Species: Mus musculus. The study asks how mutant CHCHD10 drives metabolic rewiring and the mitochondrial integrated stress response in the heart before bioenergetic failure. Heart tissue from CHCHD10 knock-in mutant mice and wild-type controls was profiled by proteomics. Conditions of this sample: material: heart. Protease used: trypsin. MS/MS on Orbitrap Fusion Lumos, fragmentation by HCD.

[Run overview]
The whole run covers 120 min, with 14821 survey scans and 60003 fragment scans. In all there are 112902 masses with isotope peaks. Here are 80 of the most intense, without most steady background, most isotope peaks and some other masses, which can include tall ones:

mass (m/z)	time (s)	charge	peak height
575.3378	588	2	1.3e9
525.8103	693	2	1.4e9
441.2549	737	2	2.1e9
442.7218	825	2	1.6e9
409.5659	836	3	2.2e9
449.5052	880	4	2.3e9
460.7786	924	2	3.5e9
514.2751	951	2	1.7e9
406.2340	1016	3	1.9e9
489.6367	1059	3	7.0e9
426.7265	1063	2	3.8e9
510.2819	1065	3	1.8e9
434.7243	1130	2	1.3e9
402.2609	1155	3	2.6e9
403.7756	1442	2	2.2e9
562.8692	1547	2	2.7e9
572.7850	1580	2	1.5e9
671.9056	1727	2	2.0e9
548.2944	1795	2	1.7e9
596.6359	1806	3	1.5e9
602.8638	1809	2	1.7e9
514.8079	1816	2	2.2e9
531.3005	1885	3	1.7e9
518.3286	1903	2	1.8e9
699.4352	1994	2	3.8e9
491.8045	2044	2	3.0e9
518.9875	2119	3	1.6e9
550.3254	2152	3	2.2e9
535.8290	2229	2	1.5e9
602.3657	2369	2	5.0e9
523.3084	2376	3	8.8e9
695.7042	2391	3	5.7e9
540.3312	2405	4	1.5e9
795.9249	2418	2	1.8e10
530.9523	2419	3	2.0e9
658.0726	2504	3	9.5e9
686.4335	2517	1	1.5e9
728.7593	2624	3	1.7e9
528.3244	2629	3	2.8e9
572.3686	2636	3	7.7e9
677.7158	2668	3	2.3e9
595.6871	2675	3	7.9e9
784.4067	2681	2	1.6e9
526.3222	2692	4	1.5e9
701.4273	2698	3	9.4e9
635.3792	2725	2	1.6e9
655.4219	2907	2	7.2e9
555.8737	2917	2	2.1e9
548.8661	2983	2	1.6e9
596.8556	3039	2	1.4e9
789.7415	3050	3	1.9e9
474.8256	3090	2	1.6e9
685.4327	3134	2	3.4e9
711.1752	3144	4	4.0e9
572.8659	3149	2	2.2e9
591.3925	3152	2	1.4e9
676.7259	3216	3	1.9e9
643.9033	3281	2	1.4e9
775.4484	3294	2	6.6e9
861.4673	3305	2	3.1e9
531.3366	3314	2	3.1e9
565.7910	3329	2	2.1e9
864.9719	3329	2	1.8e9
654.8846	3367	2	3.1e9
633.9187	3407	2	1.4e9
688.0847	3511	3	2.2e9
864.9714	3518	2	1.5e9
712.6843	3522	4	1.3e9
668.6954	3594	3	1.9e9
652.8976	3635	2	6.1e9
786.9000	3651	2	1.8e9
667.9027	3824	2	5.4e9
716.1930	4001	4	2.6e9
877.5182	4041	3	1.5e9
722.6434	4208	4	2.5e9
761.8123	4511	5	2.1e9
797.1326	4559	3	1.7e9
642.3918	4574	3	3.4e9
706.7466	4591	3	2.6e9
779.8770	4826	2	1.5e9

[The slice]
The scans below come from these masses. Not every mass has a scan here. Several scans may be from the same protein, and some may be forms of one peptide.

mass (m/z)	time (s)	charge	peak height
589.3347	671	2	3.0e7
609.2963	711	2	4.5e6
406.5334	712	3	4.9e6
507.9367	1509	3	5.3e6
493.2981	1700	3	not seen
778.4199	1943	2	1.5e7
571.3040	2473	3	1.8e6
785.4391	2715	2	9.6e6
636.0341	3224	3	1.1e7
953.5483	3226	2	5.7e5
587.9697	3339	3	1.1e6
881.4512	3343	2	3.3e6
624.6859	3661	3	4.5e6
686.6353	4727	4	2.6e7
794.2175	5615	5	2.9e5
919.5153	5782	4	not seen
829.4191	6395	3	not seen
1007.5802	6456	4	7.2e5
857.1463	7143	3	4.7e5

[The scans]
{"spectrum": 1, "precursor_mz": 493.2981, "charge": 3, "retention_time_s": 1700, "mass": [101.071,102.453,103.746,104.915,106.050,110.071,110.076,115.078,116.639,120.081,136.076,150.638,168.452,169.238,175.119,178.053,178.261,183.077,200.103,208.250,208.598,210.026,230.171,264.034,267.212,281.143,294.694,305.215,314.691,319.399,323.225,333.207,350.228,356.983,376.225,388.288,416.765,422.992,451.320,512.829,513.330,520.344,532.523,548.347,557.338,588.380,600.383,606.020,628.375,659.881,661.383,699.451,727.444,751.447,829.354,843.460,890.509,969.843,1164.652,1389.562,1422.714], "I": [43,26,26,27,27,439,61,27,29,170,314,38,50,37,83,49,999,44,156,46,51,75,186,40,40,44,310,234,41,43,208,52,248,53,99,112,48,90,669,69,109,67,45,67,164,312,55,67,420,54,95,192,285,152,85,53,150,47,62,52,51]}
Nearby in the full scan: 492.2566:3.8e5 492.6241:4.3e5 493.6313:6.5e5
Best candidate: (+304.21)-H(+15.99)VAVYHK(+304.21)
Conf.: low, 55%
Competing matches: something unlisted - low, 45%
From: Carnitine O-palmitoyltransferase 1, muscle isoform (Cpt1b, Q924X2), if the peptide is right
Annotated peaks:
m/z 451.320: y1
m/z 110.071: imm H
m/z 628.375: b3
m/z 136.076: imm Y
m/z 588.380: y2
m/z 294.694: y2^2
m/z 727.444: b4
m/z 305.215: whole tag
m/z 699.451: a4
m/z 557.338: b2
m/z 751.447: y3
m/z 890.509: b5
m/z 376.225: y3^2
m/z 600.383: a3
m/z 314.691: b3^2

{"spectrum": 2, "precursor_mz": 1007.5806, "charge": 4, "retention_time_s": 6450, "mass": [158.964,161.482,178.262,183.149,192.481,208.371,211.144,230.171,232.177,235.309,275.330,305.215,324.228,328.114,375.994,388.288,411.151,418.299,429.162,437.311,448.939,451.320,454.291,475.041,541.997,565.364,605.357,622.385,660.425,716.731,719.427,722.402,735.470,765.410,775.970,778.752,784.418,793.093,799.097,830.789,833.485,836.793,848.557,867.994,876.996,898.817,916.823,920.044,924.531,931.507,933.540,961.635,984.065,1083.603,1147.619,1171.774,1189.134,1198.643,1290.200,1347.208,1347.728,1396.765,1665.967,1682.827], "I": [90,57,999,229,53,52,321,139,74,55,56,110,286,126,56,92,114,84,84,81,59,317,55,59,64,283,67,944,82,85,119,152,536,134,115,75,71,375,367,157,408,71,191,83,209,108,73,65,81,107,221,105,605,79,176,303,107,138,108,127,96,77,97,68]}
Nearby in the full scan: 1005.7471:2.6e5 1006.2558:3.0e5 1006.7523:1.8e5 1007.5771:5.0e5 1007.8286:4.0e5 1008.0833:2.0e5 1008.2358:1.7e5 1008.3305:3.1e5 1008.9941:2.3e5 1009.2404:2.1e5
Best candidate: (+304.21)-LLESK(+304.21)EELDSLM(+15.99)TDETIANVPILILGNK(+304.21)
Conf.: fairly high, 90%
Competing matches: none found
From: Small COPII coat GTPase SAR1B (Sar1b, Q9CQC9)
Annotated peaks:
m/z 622.385: y3
m/z 735.470: y4
m/z 833.485: b9^2
m/z 451.320: y1
m/z 1171.774: y8
m/z 324.228: int(PIL)
m/z 565.364: y2
m/z 933.540: b11^2
m/z 876.996: b10^2
m/z 848.557: y5
m/z 719.427: b7^2
m/z 775.970: b8^2
m/z 305.215: whole tag
m/z 961.635: y6
m/z 1665.967: b9
m/z 418.299: b1
m/z 867.994: b10-H2O^2
m/z 660.425: b3
m/z 924.531: b11-H2O^2
m/z 437.311: int(PILI)
m/z 605.357: y3-NH3

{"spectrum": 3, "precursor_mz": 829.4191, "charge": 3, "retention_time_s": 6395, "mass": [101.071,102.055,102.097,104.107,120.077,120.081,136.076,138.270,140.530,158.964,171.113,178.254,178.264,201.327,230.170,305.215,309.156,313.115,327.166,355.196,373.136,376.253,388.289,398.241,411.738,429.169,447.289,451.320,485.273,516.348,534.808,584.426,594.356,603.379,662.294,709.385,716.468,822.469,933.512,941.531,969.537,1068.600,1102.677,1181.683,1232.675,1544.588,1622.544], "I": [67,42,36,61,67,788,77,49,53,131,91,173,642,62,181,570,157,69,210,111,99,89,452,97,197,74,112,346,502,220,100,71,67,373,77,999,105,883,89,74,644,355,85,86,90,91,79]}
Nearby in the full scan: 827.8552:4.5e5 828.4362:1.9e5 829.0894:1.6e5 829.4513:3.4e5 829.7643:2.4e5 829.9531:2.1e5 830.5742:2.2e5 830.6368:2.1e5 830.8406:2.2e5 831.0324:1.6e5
Best candidate: none found

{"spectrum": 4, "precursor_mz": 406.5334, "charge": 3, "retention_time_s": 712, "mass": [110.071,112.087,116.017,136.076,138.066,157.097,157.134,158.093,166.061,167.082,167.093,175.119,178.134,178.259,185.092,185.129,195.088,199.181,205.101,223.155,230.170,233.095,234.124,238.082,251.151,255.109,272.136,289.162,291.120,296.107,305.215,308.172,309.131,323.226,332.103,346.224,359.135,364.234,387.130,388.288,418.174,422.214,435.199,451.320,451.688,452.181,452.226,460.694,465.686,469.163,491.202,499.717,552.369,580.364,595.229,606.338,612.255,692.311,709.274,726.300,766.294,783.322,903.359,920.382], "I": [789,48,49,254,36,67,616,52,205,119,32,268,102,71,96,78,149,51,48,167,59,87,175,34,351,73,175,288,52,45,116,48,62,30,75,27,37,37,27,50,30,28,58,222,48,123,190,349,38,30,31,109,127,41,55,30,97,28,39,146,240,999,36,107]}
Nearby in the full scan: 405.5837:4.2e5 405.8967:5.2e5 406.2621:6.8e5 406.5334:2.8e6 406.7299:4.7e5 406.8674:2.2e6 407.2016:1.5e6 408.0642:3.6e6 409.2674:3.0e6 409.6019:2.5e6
Best candidate: ALLHGNC(+57.02)YNR
Conf.: high, 99%
Competing matches: none found
From: Carnitine O-palmitoyltransferase 1, muscle isoform (Cpt1b, Q924X2)
Annotated peaks:
m/z 783.322: y6
m/z 110.071: imm H
m/z 157.134: a2
m/z 251.151: int(LH)
m/z 460.694: y7^2
m/z 289.162: y2
m/z 175.119: y1
m/z 136.076: imm Y
m/z 766.294: y6-NH3
m/z 452.226: y3
m/z 272.136: y2-NH3
m/z 223.155: int(LH-CO)
m/z 195.088: int(HG)
m/z 726.300: y5
m/z 452.181: y7-NH3^2
m/z 920.382: y7
m/z 612.255: y4
m/z 185.129: b2
m/z 332.103: int(GNC(+57.02))
m/z 309.131: int(HGN)
m/z 435.199: y3-NH3
m/z 595.229: y4-NH3
m/z 158.093: y1-NH3
m/z 112.087: imm R-NH3
m/z 308.172: int(LHG)
m/z 709.274: y5-NH3
m/z 364.234: int(LLH)
m/z 903.359: y7-NH3
m/z 167.093: int(HG-CO)
m/z 606.338: b6
m/z 469.163: int(HGNC(+57.02))
m/z 422.214: int(LHGN)

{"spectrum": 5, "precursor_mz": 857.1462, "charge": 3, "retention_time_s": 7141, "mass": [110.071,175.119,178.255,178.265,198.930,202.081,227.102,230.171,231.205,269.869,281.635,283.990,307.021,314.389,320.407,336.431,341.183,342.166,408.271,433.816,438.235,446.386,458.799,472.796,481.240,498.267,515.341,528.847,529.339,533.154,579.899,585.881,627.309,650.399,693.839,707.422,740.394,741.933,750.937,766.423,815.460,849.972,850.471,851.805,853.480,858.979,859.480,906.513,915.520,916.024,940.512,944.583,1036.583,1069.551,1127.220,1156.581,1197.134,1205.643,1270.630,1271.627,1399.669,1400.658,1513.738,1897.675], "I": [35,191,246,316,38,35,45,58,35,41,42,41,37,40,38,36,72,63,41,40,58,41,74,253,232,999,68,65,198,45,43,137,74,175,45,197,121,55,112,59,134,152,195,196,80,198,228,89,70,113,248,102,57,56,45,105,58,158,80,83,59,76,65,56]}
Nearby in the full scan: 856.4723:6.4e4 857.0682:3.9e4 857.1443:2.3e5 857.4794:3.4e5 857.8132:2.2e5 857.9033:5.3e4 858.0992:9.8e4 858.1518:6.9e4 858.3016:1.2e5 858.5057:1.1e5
Best candidate: (+304.21)-RLLQEILENSESLLEPPER
Conf.: high, 99%
Competing matches: none found
From: Junctophilin-2 (Jph2, Q9ET78)
Annotated peaks:
m/z 498.267: y4
m/z 472.796: b5^2
m/z 940.512: y8
m/z 481.240: y4-NH3
m/z 859.480: b12^2 iso1
m/z 529.339: b6^2
m/z 858.979: b12^2
m/z 707.422: b9^2
m/z 850.471: b12-NH3^2
m/z 175.119: y1
m/z 650.399: b8^2
m/z 849.972: b12-H2O^2
m/z 585.881: b7^2
m/z 815.460: b11^2
m/z 740.394: y6
m/z 916.024: b13^2 iso1
m/z 750.937: b10^2
m/z 1156.581: y10
m/z 944.583: b5
m/z 906.513: b13-H2O^2
m/z 1271.627: y11 iso1
m/z 1270.630: y11
m/z 853.480: y7
m/z 627.309: y5
m/z 915.520: b13^2
m/z 1399.669: y12
m/z 1036.583: b15^2
m/z 1069.551: y9
m/z 741.933: b10-H2O^2
m/z 227.102: int(EP)
m/z 408.271: b4^2
m/z 202.081: int(NS)

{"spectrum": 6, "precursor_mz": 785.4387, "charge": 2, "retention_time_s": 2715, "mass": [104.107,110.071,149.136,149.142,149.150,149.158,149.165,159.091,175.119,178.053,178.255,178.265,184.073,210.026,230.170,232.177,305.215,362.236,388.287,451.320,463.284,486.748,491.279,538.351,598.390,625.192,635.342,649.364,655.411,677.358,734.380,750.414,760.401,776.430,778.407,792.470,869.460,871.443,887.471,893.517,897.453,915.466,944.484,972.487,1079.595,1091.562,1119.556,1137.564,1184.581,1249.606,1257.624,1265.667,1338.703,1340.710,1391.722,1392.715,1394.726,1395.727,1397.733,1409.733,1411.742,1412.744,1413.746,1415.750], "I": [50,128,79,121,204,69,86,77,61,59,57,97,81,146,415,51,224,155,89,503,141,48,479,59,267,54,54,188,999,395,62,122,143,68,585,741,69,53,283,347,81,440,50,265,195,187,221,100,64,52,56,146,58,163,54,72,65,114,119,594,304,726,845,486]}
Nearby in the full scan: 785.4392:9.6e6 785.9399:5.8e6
Best candidate: (+304.21)-GEWTHGFK(+304.21)
Conf.: high, 99%
Competing matches: none found
From: Junctophilin-2 (Jph2, Q9ET78) (or a close relative)
Annotated peaks:
m/z 655.411: y3
m/z 792.470: y4
m/z 778.407: b4
m/z 451.320: y1
m/z 491.279: b2
m/z 915.466: b5
m/z 677.358: b3
m/z 893.517: y5
m/z 887.471: a5
m/z 598.390: y2
m/z 972.487: b6
m/z 305.215: whole tag
m/z 1119.556: b7
m/z 1079.595: y6
m/z 649.364: a3
m/z 1091.562: a7
m/z 362.236: b1
m/z 760.401: b4-H2O
m/z 463.284: a2
m/z 110.071: imm H
m/z 750.414: a4
m/z 897.453: b5-H2O
m/z 159.091: imm W
m/z 776.430: precursor-H2O^2
m/z 486.748: b6^2

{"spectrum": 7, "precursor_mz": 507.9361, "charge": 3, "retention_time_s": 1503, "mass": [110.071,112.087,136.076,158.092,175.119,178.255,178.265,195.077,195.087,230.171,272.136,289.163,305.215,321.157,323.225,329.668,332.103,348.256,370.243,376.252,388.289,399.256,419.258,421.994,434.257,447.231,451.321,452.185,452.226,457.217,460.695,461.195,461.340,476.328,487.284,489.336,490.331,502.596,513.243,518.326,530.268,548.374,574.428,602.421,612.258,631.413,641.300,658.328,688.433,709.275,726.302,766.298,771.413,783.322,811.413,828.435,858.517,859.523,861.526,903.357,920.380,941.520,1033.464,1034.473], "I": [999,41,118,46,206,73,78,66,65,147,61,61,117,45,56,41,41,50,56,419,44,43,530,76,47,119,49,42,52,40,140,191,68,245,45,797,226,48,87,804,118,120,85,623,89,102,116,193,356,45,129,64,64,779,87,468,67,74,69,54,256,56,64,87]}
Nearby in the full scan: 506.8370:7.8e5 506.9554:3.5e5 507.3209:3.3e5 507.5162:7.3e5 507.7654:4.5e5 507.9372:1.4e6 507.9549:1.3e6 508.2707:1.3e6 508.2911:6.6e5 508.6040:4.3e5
Against scan 4, the neutral mass is about 304.21 Da heavier. The peaks in common include that scan's y1, y2, y3, y4, y5, y6, y7 and y7^2. Moved by the same mass: that scan's b2 to 489.336.
Best candidate: (+304.21)-ALLHGNC(+57.02)YNR
Conf.: high, 99%
Competing matches: none found
From: Carnitine O-palmitoyltransferase 1, muscle isoform (Cpt1b, Q924X2)
Annotated peaks:
m/z 110.071: imm H
m/z 489.336: b2
m/z 783.322: y6
m/z 602.421: b3
m/z 376.252: b1
m/z 920.380: y7
m/z 175.119: y1
m/z 460.695: y7^2
m/z 726.302: y5
m/z 136.076: imm Y
m/z 305.215: whole tag
m/z 612.258: y4
m/z 574.428: a3
m/z 461.340: a2
m/z 195.087: int(HG)
m/z 766.298: y6-NH3
m/z 1033.464: y8
m/z 272.136: y2-NH3
m/z 289.163: y2
m/z 370.243: b4^2
m/z 903.357: y7-NH3
m/z 452.226: y3
m/z 348.256: a1
m/z 158.092: y1-NH3
m/z 709.275: y5-NH3
m/z 452.185: y7-NH3^2
m/z 112.087: imm R-NH3
m/z 332.103: int(GNC(+57.02))

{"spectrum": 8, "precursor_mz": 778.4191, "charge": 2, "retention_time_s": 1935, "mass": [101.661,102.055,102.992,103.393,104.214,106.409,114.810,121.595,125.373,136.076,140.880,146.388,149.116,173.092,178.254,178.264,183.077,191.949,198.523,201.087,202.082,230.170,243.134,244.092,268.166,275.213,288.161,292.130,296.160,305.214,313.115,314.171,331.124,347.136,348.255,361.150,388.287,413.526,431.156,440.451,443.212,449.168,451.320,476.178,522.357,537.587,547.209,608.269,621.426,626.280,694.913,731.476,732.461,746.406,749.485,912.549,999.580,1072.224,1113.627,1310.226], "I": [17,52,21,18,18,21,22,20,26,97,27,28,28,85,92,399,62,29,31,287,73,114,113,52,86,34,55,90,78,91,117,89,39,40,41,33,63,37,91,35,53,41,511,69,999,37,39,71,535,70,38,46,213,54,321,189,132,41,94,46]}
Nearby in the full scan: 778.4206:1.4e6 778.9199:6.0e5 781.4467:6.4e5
Best candidate: EAIENSYQVAK(+304.21)
Conf.: high, 99%
Competing matches: none found
From: Carnitine O-palmitoyltransferase 1, muscle isoform (Cpt1b, Q924X2)
Annotated peaks:
m/z 522.357: y2
m/z 621.426: y3
m/z 451.320: y1
m/z 749.485: y4
m/z 201.087: b2
m/z 732.461: y4-NH3
m/z 912.549: y5
m/z 999.580: y6
m/z 313.115: int(ENS-H2O)
m/z 243.134: int(IE)
m/z 136.076: imm Y
m/z 1113.627: y7
m/z 305.214: whole tag
m/z 292.130: int(YQ)
m/z 314.171: b3
m/z 173.092: a2
m/z 296.160: b3-H2O
m/z 202.082: int(NS)
m/z 626.280: b6-H2O
m/z 183.077: b2-H2O
m/z 443.212: b4
m/z 244.092: int(EN)
m/z 102.055: a1
m/z 731.476: y4-H2O
m/z 331.124: int(ENS)

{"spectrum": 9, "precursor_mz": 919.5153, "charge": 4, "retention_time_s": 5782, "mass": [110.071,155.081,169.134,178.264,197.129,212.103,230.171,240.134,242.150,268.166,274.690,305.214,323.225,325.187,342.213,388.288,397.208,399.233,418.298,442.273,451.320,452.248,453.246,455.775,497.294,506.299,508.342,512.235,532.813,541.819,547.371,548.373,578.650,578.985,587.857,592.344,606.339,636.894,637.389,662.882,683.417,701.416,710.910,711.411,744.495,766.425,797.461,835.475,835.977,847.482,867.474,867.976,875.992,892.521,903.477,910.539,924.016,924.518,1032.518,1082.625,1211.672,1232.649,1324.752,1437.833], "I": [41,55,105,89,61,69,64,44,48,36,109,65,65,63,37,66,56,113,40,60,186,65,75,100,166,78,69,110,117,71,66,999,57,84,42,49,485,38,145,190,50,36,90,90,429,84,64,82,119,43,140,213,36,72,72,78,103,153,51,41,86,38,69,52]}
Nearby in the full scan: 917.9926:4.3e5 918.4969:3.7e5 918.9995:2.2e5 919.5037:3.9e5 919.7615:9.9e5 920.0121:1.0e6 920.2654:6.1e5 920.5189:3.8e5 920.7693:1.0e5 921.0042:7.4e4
Best candidate: (+304.21)-HGLANLTAELLQQGANPNLQTEEALPVPK(+304.21)
Conf.: high, 99%
Competing matches: none found
From: Rabankyrin-5 (Ankfy1, Q810B6)
Annotated peaks:
m/z 548.373: y2
m/z 606.339: b9^2
m/z 744.495: y4
m/z 867.976: b14-NH3^2 iso1
m/z 662.882: b10^2
m/z 451.320: y1
m/z 497.294: b7-H2O^2
m/z 867.474: b14-NH3^2
m/z 532.813: b8-H2O^2
m/z 399.233: b5^2
m/z 274.690: y2^2
m/z 169.134: int(PV-CO)
m/z 455.775: b6^2
m/z 711.411: b11-NH3^2 iso1
m/z 710.910: b11-NH3^2
m/z 1211.672: b9
m/z 910.539: b6
m/z 506.299: b7^2
m/z 453.246: int(PNLQ)
m/z 541.819: b8^2
m/z 212.103: int(NP)
m/z 1324.752: b10
m/z 305.214: whole tag
m/z 797.461: b5
m/z 325.187: int(PNL)
m/z 197.129: int(PV)
m/z 442.273: b1
m/z 1437.833: b11
m/z 683.417: b4
m/z 242.150: int(LQ)
m/z 847.482: b13^2
m/z 110.071: imm H
m/z 1082.625: b8
m/z 342.213: b4^2
m/z 875.992: b14^2

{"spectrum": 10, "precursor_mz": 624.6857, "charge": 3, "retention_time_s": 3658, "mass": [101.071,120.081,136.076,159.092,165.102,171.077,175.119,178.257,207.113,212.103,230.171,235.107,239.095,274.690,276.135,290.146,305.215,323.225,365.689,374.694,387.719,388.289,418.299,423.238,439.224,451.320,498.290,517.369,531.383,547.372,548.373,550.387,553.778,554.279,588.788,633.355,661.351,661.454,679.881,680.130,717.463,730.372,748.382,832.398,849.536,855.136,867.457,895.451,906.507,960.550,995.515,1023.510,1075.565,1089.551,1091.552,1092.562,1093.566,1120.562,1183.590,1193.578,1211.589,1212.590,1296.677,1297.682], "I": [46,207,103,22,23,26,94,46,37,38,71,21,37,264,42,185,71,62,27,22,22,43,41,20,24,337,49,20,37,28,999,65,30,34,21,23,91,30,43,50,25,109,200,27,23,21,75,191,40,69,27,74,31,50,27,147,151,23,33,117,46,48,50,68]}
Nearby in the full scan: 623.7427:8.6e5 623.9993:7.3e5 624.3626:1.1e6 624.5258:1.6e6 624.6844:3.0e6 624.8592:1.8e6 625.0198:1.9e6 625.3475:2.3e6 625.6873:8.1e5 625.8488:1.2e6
Best candidate: RPMLYSFQTSLPK(+304.21)
Conf.: high, 99%
Competing matches: none found
From: Carnitine O-palmitoyltransferase 1, muscle isoform (Cpt1b, Q924X2)
Annotated peaks:
m/z 548.373: y2
m/z 451.320: y1
m/z 274.690: y2^2
m/z 120.081: imm F
m/z 748.382: b6
m/z 895.451: b7
m/z 1193.578: b10-H2O
m/z 730.372: b6-H2O
m/z 136.076: imm Y
m/z 661.351: b5
m/z 867.457: a7
m/z 1023.510: b8
m/z 305.215: whole tag
m/z 498.290: b4
m/z 1212.590: b10 iso1
m/z 1211.589: b10
m/z 101.071: imm Q
m/z 276.135: int(FQ)
m/z 207.113: int(SF-CO)
m/z 554.279: b9-H2O^2 iso1
m/z 1183.590: a10
m/z 661.454: y3
m/z 553.778: b9-H2O^2
m/z 995.515: a8
m/z 365.689: b6-H2O^2
m/z 439.224: b7-H2O^2
m/z 633.355: a5
m/z 849.536: y5
m/z 374.694: b6^2
m/z 235.107: int(SF)

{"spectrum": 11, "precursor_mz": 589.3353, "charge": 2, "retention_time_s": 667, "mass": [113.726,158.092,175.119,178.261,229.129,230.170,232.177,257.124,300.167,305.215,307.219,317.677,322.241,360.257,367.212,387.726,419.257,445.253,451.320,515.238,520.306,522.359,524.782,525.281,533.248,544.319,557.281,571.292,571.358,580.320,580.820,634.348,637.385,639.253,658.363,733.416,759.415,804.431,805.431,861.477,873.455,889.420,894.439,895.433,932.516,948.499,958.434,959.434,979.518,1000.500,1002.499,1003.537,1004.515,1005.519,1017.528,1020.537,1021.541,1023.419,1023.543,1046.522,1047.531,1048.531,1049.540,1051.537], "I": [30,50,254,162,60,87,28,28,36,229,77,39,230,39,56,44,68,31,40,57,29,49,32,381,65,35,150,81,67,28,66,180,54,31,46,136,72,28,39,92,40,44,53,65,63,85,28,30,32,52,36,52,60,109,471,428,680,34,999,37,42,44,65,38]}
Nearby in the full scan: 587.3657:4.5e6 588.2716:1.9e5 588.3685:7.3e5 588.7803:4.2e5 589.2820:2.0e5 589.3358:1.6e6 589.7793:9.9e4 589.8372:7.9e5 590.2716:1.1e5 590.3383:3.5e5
Best candidate: (+304.21)-NTNVQAAR
Conf.: high, 99%
Competing matches: none found
From: Carnitine O-palmitoyltransferase 1, muscle isoform (Cpt1b, Q924X2)
Annotated peaks:
m/z 175.119: y1
m/z 305.215: whole tag
m/z 634.348: b3
m/z 733.416: b4
m/z 861.477: b5
m/z 759.415: y7
m/z 419.257: b1
m/z 580.820: precursor-NH3^2
m/z 932.516: b6
m/z 229.129: y2-NH3
m/z 1003.537: b7
m/z 158.092: y1-NH3
m/z 658.363: y6
m/z 300.167: y3-NH3
m/z 544.319: y5
m/z 445.253: y4
m/z 520.306: b2

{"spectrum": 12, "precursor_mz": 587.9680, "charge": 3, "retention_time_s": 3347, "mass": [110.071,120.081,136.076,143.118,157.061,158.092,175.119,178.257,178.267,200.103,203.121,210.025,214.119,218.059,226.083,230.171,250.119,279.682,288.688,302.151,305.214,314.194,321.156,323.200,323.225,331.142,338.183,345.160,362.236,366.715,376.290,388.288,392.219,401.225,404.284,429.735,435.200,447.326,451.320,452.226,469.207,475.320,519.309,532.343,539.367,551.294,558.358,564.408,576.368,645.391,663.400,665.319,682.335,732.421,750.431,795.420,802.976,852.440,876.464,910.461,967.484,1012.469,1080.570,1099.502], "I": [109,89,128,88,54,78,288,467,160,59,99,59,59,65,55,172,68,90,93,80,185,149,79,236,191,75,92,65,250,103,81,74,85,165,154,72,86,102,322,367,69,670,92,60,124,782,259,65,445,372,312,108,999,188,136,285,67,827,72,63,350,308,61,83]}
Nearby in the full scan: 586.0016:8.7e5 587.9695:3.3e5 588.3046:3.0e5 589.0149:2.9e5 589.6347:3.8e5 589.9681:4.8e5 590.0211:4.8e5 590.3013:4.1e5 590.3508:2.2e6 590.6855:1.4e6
Best candidate: (+304.21)-GLTSSC(+57.02)GLMVNYR
Conf.: high, 99%
Competing matches: none found
From: Malonyl-CoA decarboxylase, mitochondrial (Mlycd, Q99J39)
Annotated peaks:
m/z 682.335: y5
m/z 852.440: y7
m/z 551.294: y4
m/z 475.320: b2
m/z 576.368: b3
m/z 645.391: b4-H2O
m/z 452.226: y3
m/z 967.484: b7
m/z 663.400: b4
m/z 1012.469: y8
m/z 175.119: y1
m/z 795.420: y6
m/z 558.358: b3-H2O
m/z 362.236: b1
m/z 732.421: b5-H2O
m/z 305.214: whole tag
m/z 401.225: int(GLMV)
m/z 750.431: b5
m/z 136.076: imm Y
m/z 447.326: a2
m/z 338.183: y2
m/z 435.200: y3-NH3
m/z 1099.502: y9
m/z 302.151: int(GLM)
m/z 321.156: y2-NH3
m/z 158.092: y1-NH3
m/z 331.142: int(C(+57.02)GL)
m/z 345.160: int(MVN)
m/z 218.059: int(C(+57.02)G)
m/z 910.461: b6
m/z 1080.570: b8
m/z 214.119: int(VN)

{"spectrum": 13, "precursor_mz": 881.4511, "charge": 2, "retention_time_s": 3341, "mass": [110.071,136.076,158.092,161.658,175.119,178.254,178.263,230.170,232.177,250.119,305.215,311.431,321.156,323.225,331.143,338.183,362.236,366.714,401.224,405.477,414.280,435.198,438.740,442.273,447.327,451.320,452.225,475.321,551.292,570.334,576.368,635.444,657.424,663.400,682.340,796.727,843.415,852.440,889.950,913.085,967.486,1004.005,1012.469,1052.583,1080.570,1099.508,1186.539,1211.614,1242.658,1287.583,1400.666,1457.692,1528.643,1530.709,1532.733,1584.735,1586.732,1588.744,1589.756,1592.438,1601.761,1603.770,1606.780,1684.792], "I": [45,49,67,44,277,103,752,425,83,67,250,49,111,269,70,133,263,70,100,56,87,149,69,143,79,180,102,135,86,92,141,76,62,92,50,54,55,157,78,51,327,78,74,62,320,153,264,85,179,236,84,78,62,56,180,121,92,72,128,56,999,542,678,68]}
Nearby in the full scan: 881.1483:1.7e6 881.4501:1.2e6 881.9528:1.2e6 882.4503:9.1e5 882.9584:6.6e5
The same neutral mass as scan 12, at another charge and at about the same time. The peaks in common include scan 12's y1, y2, y3, y4, y5, y7, y8 and y9.
Best candidate: (+304.21)-GLTSSC(+57.02)GLMVNYR
Conf.: high, 99%
Competing matches: none found
From: Malonyl-CoA decarboxylase, mitochondrial (Mlycd, Q99J39)
Annotated peaks:
m/z 967.486: b7
m/z 1080.570: b8
m/z 175.119: y1
m/z 1186.539: y10
m/z 362.236: b1
m/z 305.215: whole tag
m/z 1287.583: y11
m/z 852.440: y7
m/z 1099.508: y9
m/z 435.198: y3-NH3
m/z 576.368: b3
m/z 475.321: b2
m/z 338.183: y2
m/z 321.156: y2-NH3
m/z 452.225: y3
m/z 401.224: int(GLMV)
m/z 663.400: b4
m/z 551.292: y4
m/z 1211.614: b9
m/z 1400.666: y12
m/z 447.327: a2
m/z 1012.469: y8
m/z 331.143: int(C(+57.02)GL)
m/z 158.092: y1-NH3
m/z 682.340: y5
m/z 136.076: imm Y

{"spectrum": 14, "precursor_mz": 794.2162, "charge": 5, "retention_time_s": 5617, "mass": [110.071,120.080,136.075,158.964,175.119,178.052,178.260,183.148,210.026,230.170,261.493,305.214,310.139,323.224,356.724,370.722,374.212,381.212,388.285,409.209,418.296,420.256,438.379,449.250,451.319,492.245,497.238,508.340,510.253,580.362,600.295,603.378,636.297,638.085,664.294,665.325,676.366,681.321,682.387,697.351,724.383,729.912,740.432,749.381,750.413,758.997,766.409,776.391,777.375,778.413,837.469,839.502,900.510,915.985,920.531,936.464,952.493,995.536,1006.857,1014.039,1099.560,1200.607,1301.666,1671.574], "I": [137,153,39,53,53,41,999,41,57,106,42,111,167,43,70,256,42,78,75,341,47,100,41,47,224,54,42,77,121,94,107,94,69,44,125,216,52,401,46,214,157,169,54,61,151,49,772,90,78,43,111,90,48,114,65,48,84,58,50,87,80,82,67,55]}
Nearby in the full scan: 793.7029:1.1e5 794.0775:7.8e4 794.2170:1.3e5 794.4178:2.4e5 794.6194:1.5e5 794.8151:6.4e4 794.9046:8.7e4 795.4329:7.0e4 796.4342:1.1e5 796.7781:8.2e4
Best candidate: (+304.21)-LGQHVPTLHPTSEELTIAGMTFTTFDLGGHVQAR at M+1
Conf.: fairly high, 90%
Competing matches: none found
From: Small COPII coat GTPase SAR1B (Sar1b, Q9CQC9)
Annotated peaks:
m/z 370.722: b4^2
m/z 724.383: y7
m/z 120.080: imm F
m/z 110.071: imm H
m/z 915.985: b14^2
m/z 837.469: y8
m/z 305.214: whole tag
m/z 420.256: b5^2
m/z 603.378: b3
m/z 839.502: b5
m/z 1014.039: b16-H2O^2
m/z 952.493: y9
m/z 1200.607: y11
m/z 1099.560: y10
m/z 1301.666: y12
m/z 740.432: b4
m/z 175.119: y1
m/z 418.296: b1
m/z 449.250: int(PTLH)
m/z 374.212: y3
m/z 497.238: int(FTTF)

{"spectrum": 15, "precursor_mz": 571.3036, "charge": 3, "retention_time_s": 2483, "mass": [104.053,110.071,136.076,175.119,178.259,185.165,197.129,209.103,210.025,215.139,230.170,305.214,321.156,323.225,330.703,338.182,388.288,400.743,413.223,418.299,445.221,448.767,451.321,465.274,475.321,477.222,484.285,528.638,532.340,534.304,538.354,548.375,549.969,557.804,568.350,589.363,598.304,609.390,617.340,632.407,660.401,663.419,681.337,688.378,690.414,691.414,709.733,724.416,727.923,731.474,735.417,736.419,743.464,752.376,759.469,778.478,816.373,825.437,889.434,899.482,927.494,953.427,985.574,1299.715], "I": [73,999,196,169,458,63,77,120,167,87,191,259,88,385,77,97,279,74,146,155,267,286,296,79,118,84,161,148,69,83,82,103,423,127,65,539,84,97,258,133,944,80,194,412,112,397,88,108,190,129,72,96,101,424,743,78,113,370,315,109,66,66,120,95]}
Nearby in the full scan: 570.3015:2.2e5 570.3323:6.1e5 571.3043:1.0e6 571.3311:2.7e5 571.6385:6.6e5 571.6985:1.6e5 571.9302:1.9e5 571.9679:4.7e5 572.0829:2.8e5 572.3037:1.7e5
Best candidate: (+304.21)-LGNAVHAM(+15.99)IM(+15.99)YR
Conf.: high, 99%
Competing matches: none found
From: Carnitine O-palmitoyltransferase 1, muscle isoform (Cpt1b, Q924X2)
Annotated peaks:
m/z 110.071: imm H
m/z 660.401: b4
m/z 759.469: b5
m/z 589.363: b3
m/z 752.376: y6-CH4SO
m/z 549.969: precursor-CH4SO^3
m/z 889.434: y7-CH4SO
m/z 448.767: b6^2
m/z 445.221: y7-CH4SO^2
m/z 305.214: whole tag
m/z 136.076: imm Y
m/z 681.337: y5-CH4SO
m/z 175.119: y1
m/z 484.285: b7^2
m/z 418.299: b1
m/z 632.407: a4
m/z 731.474: a5
m/z 557.804: b8^2
m/z 475.321: b2
m/z 816.373: y6
m/z 338.182: y2
m/z 321.156: y2-NH3
m/z 477.222: y7^2
m/z 598.304: y4
m/z 534.304: y4-CH4SO
m/z 104.053: imm M
m/z 953.427: y7

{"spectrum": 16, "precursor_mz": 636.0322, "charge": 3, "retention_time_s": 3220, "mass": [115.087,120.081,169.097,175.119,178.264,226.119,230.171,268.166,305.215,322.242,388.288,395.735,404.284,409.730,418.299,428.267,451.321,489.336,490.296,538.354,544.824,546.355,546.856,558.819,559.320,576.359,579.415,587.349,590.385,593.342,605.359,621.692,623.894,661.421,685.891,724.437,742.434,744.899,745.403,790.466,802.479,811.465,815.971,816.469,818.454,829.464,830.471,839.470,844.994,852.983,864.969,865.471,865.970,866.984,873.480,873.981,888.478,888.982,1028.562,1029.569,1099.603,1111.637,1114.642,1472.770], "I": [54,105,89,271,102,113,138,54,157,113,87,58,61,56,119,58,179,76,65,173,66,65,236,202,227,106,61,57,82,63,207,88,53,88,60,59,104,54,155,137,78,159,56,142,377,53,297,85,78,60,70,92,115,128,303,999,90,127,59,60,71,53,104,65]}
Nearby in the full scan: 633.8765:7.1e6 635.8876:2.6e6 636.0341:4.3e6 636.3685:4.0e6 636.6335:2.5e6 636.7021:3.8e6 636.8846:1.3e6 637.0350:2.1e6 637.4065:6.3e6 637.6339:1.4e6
Best candidate: (+304.21)-LATAEAARPQGLFTR
Conf.: high, 99%
Competing matches: none found
From: Junctophilin-2 (Jph2, Q9ET78)
Annotated peaks:
m/z 818.454: y7
m/z 175.119: y1
m/z 559.320: y10^2 iso1
m/z 558.819: y10^2
m/z 305.215: whole tag
m/z 790.466: b5
m/z 418.299: b1
m/z 120.081: imm F
m/z 742.434: b12^2
m/z 661.421: b4
m/z 590.385: b3
m/z 489.336: b2
m/z 1099.603: y10-NH3
m/z 544.824: b8^2
m/z 593.342: y5
m/z 685.891: b11^2
m/z 1029.569: y9-NH3 iso1
m/z 1028.562: y9-NH3
m/z 815.971: b13^2
m/z 409.730: y7^2
m/z 744.899: y14^2

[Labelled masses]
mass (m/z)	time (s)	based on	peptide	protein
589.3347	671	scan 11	(+304.21)-NTNVQAAR	Cpt1b
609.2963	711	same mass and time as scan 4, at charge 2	ALLHGNC(+57.02)YNR	Cpt1b
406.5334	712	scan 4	ALLHGNC(+57.02)YNR	Cpt1b
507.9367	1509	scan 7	(+304.21)-ALLHGNC(+57.02)YNR	Cpt1b
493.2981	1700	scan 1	(+304.21)-H(+15.99)VAVYHK(+304.21) (uncertain)	Cpt1b, if the peptide is right
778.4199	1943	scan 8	EAIENSYQVAK(+304.21)	Cpt1b
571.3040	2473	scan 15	(+304.21)-LGNAVHAM(+15.99)IM(+15.99)YR	Cpt1b
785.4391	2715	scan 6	(+304.21)-GEWTHGFK(+304.21)	Jph2 (or a close relative)
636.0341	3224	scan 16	(+304.21)-LATAEAARPQGLFTR	Jph2
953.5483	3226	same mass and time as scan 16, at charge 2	(+304.21)-LATAEAARPQGLFTR	Jph2
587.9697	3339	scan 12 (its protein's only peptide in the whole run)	(+304.21)-GLTSSC(+57.02)GLMVNYR	Mlycd (rests on one peptide)
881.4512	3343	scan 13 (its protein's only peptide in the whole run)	(+304.21)-GLTSSC(+57.02)GLMVNYR	Mlycd (rests on one peptide)
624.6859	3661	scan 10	RPMLYSFQTSLPK(+304.21)	Cpt1b
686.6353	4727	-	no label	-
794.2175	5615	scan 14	(+304.21)-LGQHVPTLHPTSEELTIAGMTFTTFDLGGHVQAR at M+1	Sar1b
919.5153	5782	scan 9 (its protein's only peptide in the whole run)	(+304.21)-HGLANLTAELLQQGANPNLQTEEALPVPK(+304.21)	Ankfy1 (rests on one peptide)
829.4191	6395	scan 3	no label	-
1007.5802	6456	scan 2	(+304.21)-LLESK(+304.21)EELDSLM(+15.99)TDETIANVPILILGNK(+304.21)	Sar1b
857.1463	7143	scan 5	(+304.21)-RLLQEILENSESLLEPPER	Jph2

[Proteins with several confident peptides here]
- Scans 2 and 14: 2 peptides of Small COPII coat GTPase SAR1B (Sar1b, Q9CQC9). These scans cover residues 50-83 and 108-135 of its 198 residues.
- Scans 4, 7, 8, 10, 11 and 15: 5 peptides of Carnitine O-palmitoyltransferase 1, muscle isoform (Cpt1b, Q924X2). These scans cover residues 163-175, 266-285, 442-451 and 528-538 of its 772 residues. Scan 1 may belong here too.
- Scans 5, 6 and 16: 3 peptides of Junctophilin-2 (Jph2, Q9ET78). These scans cover residues 84-91, 202-216 and 431-449 of its 696 residues. 1 of the peptides could also come from a close relative.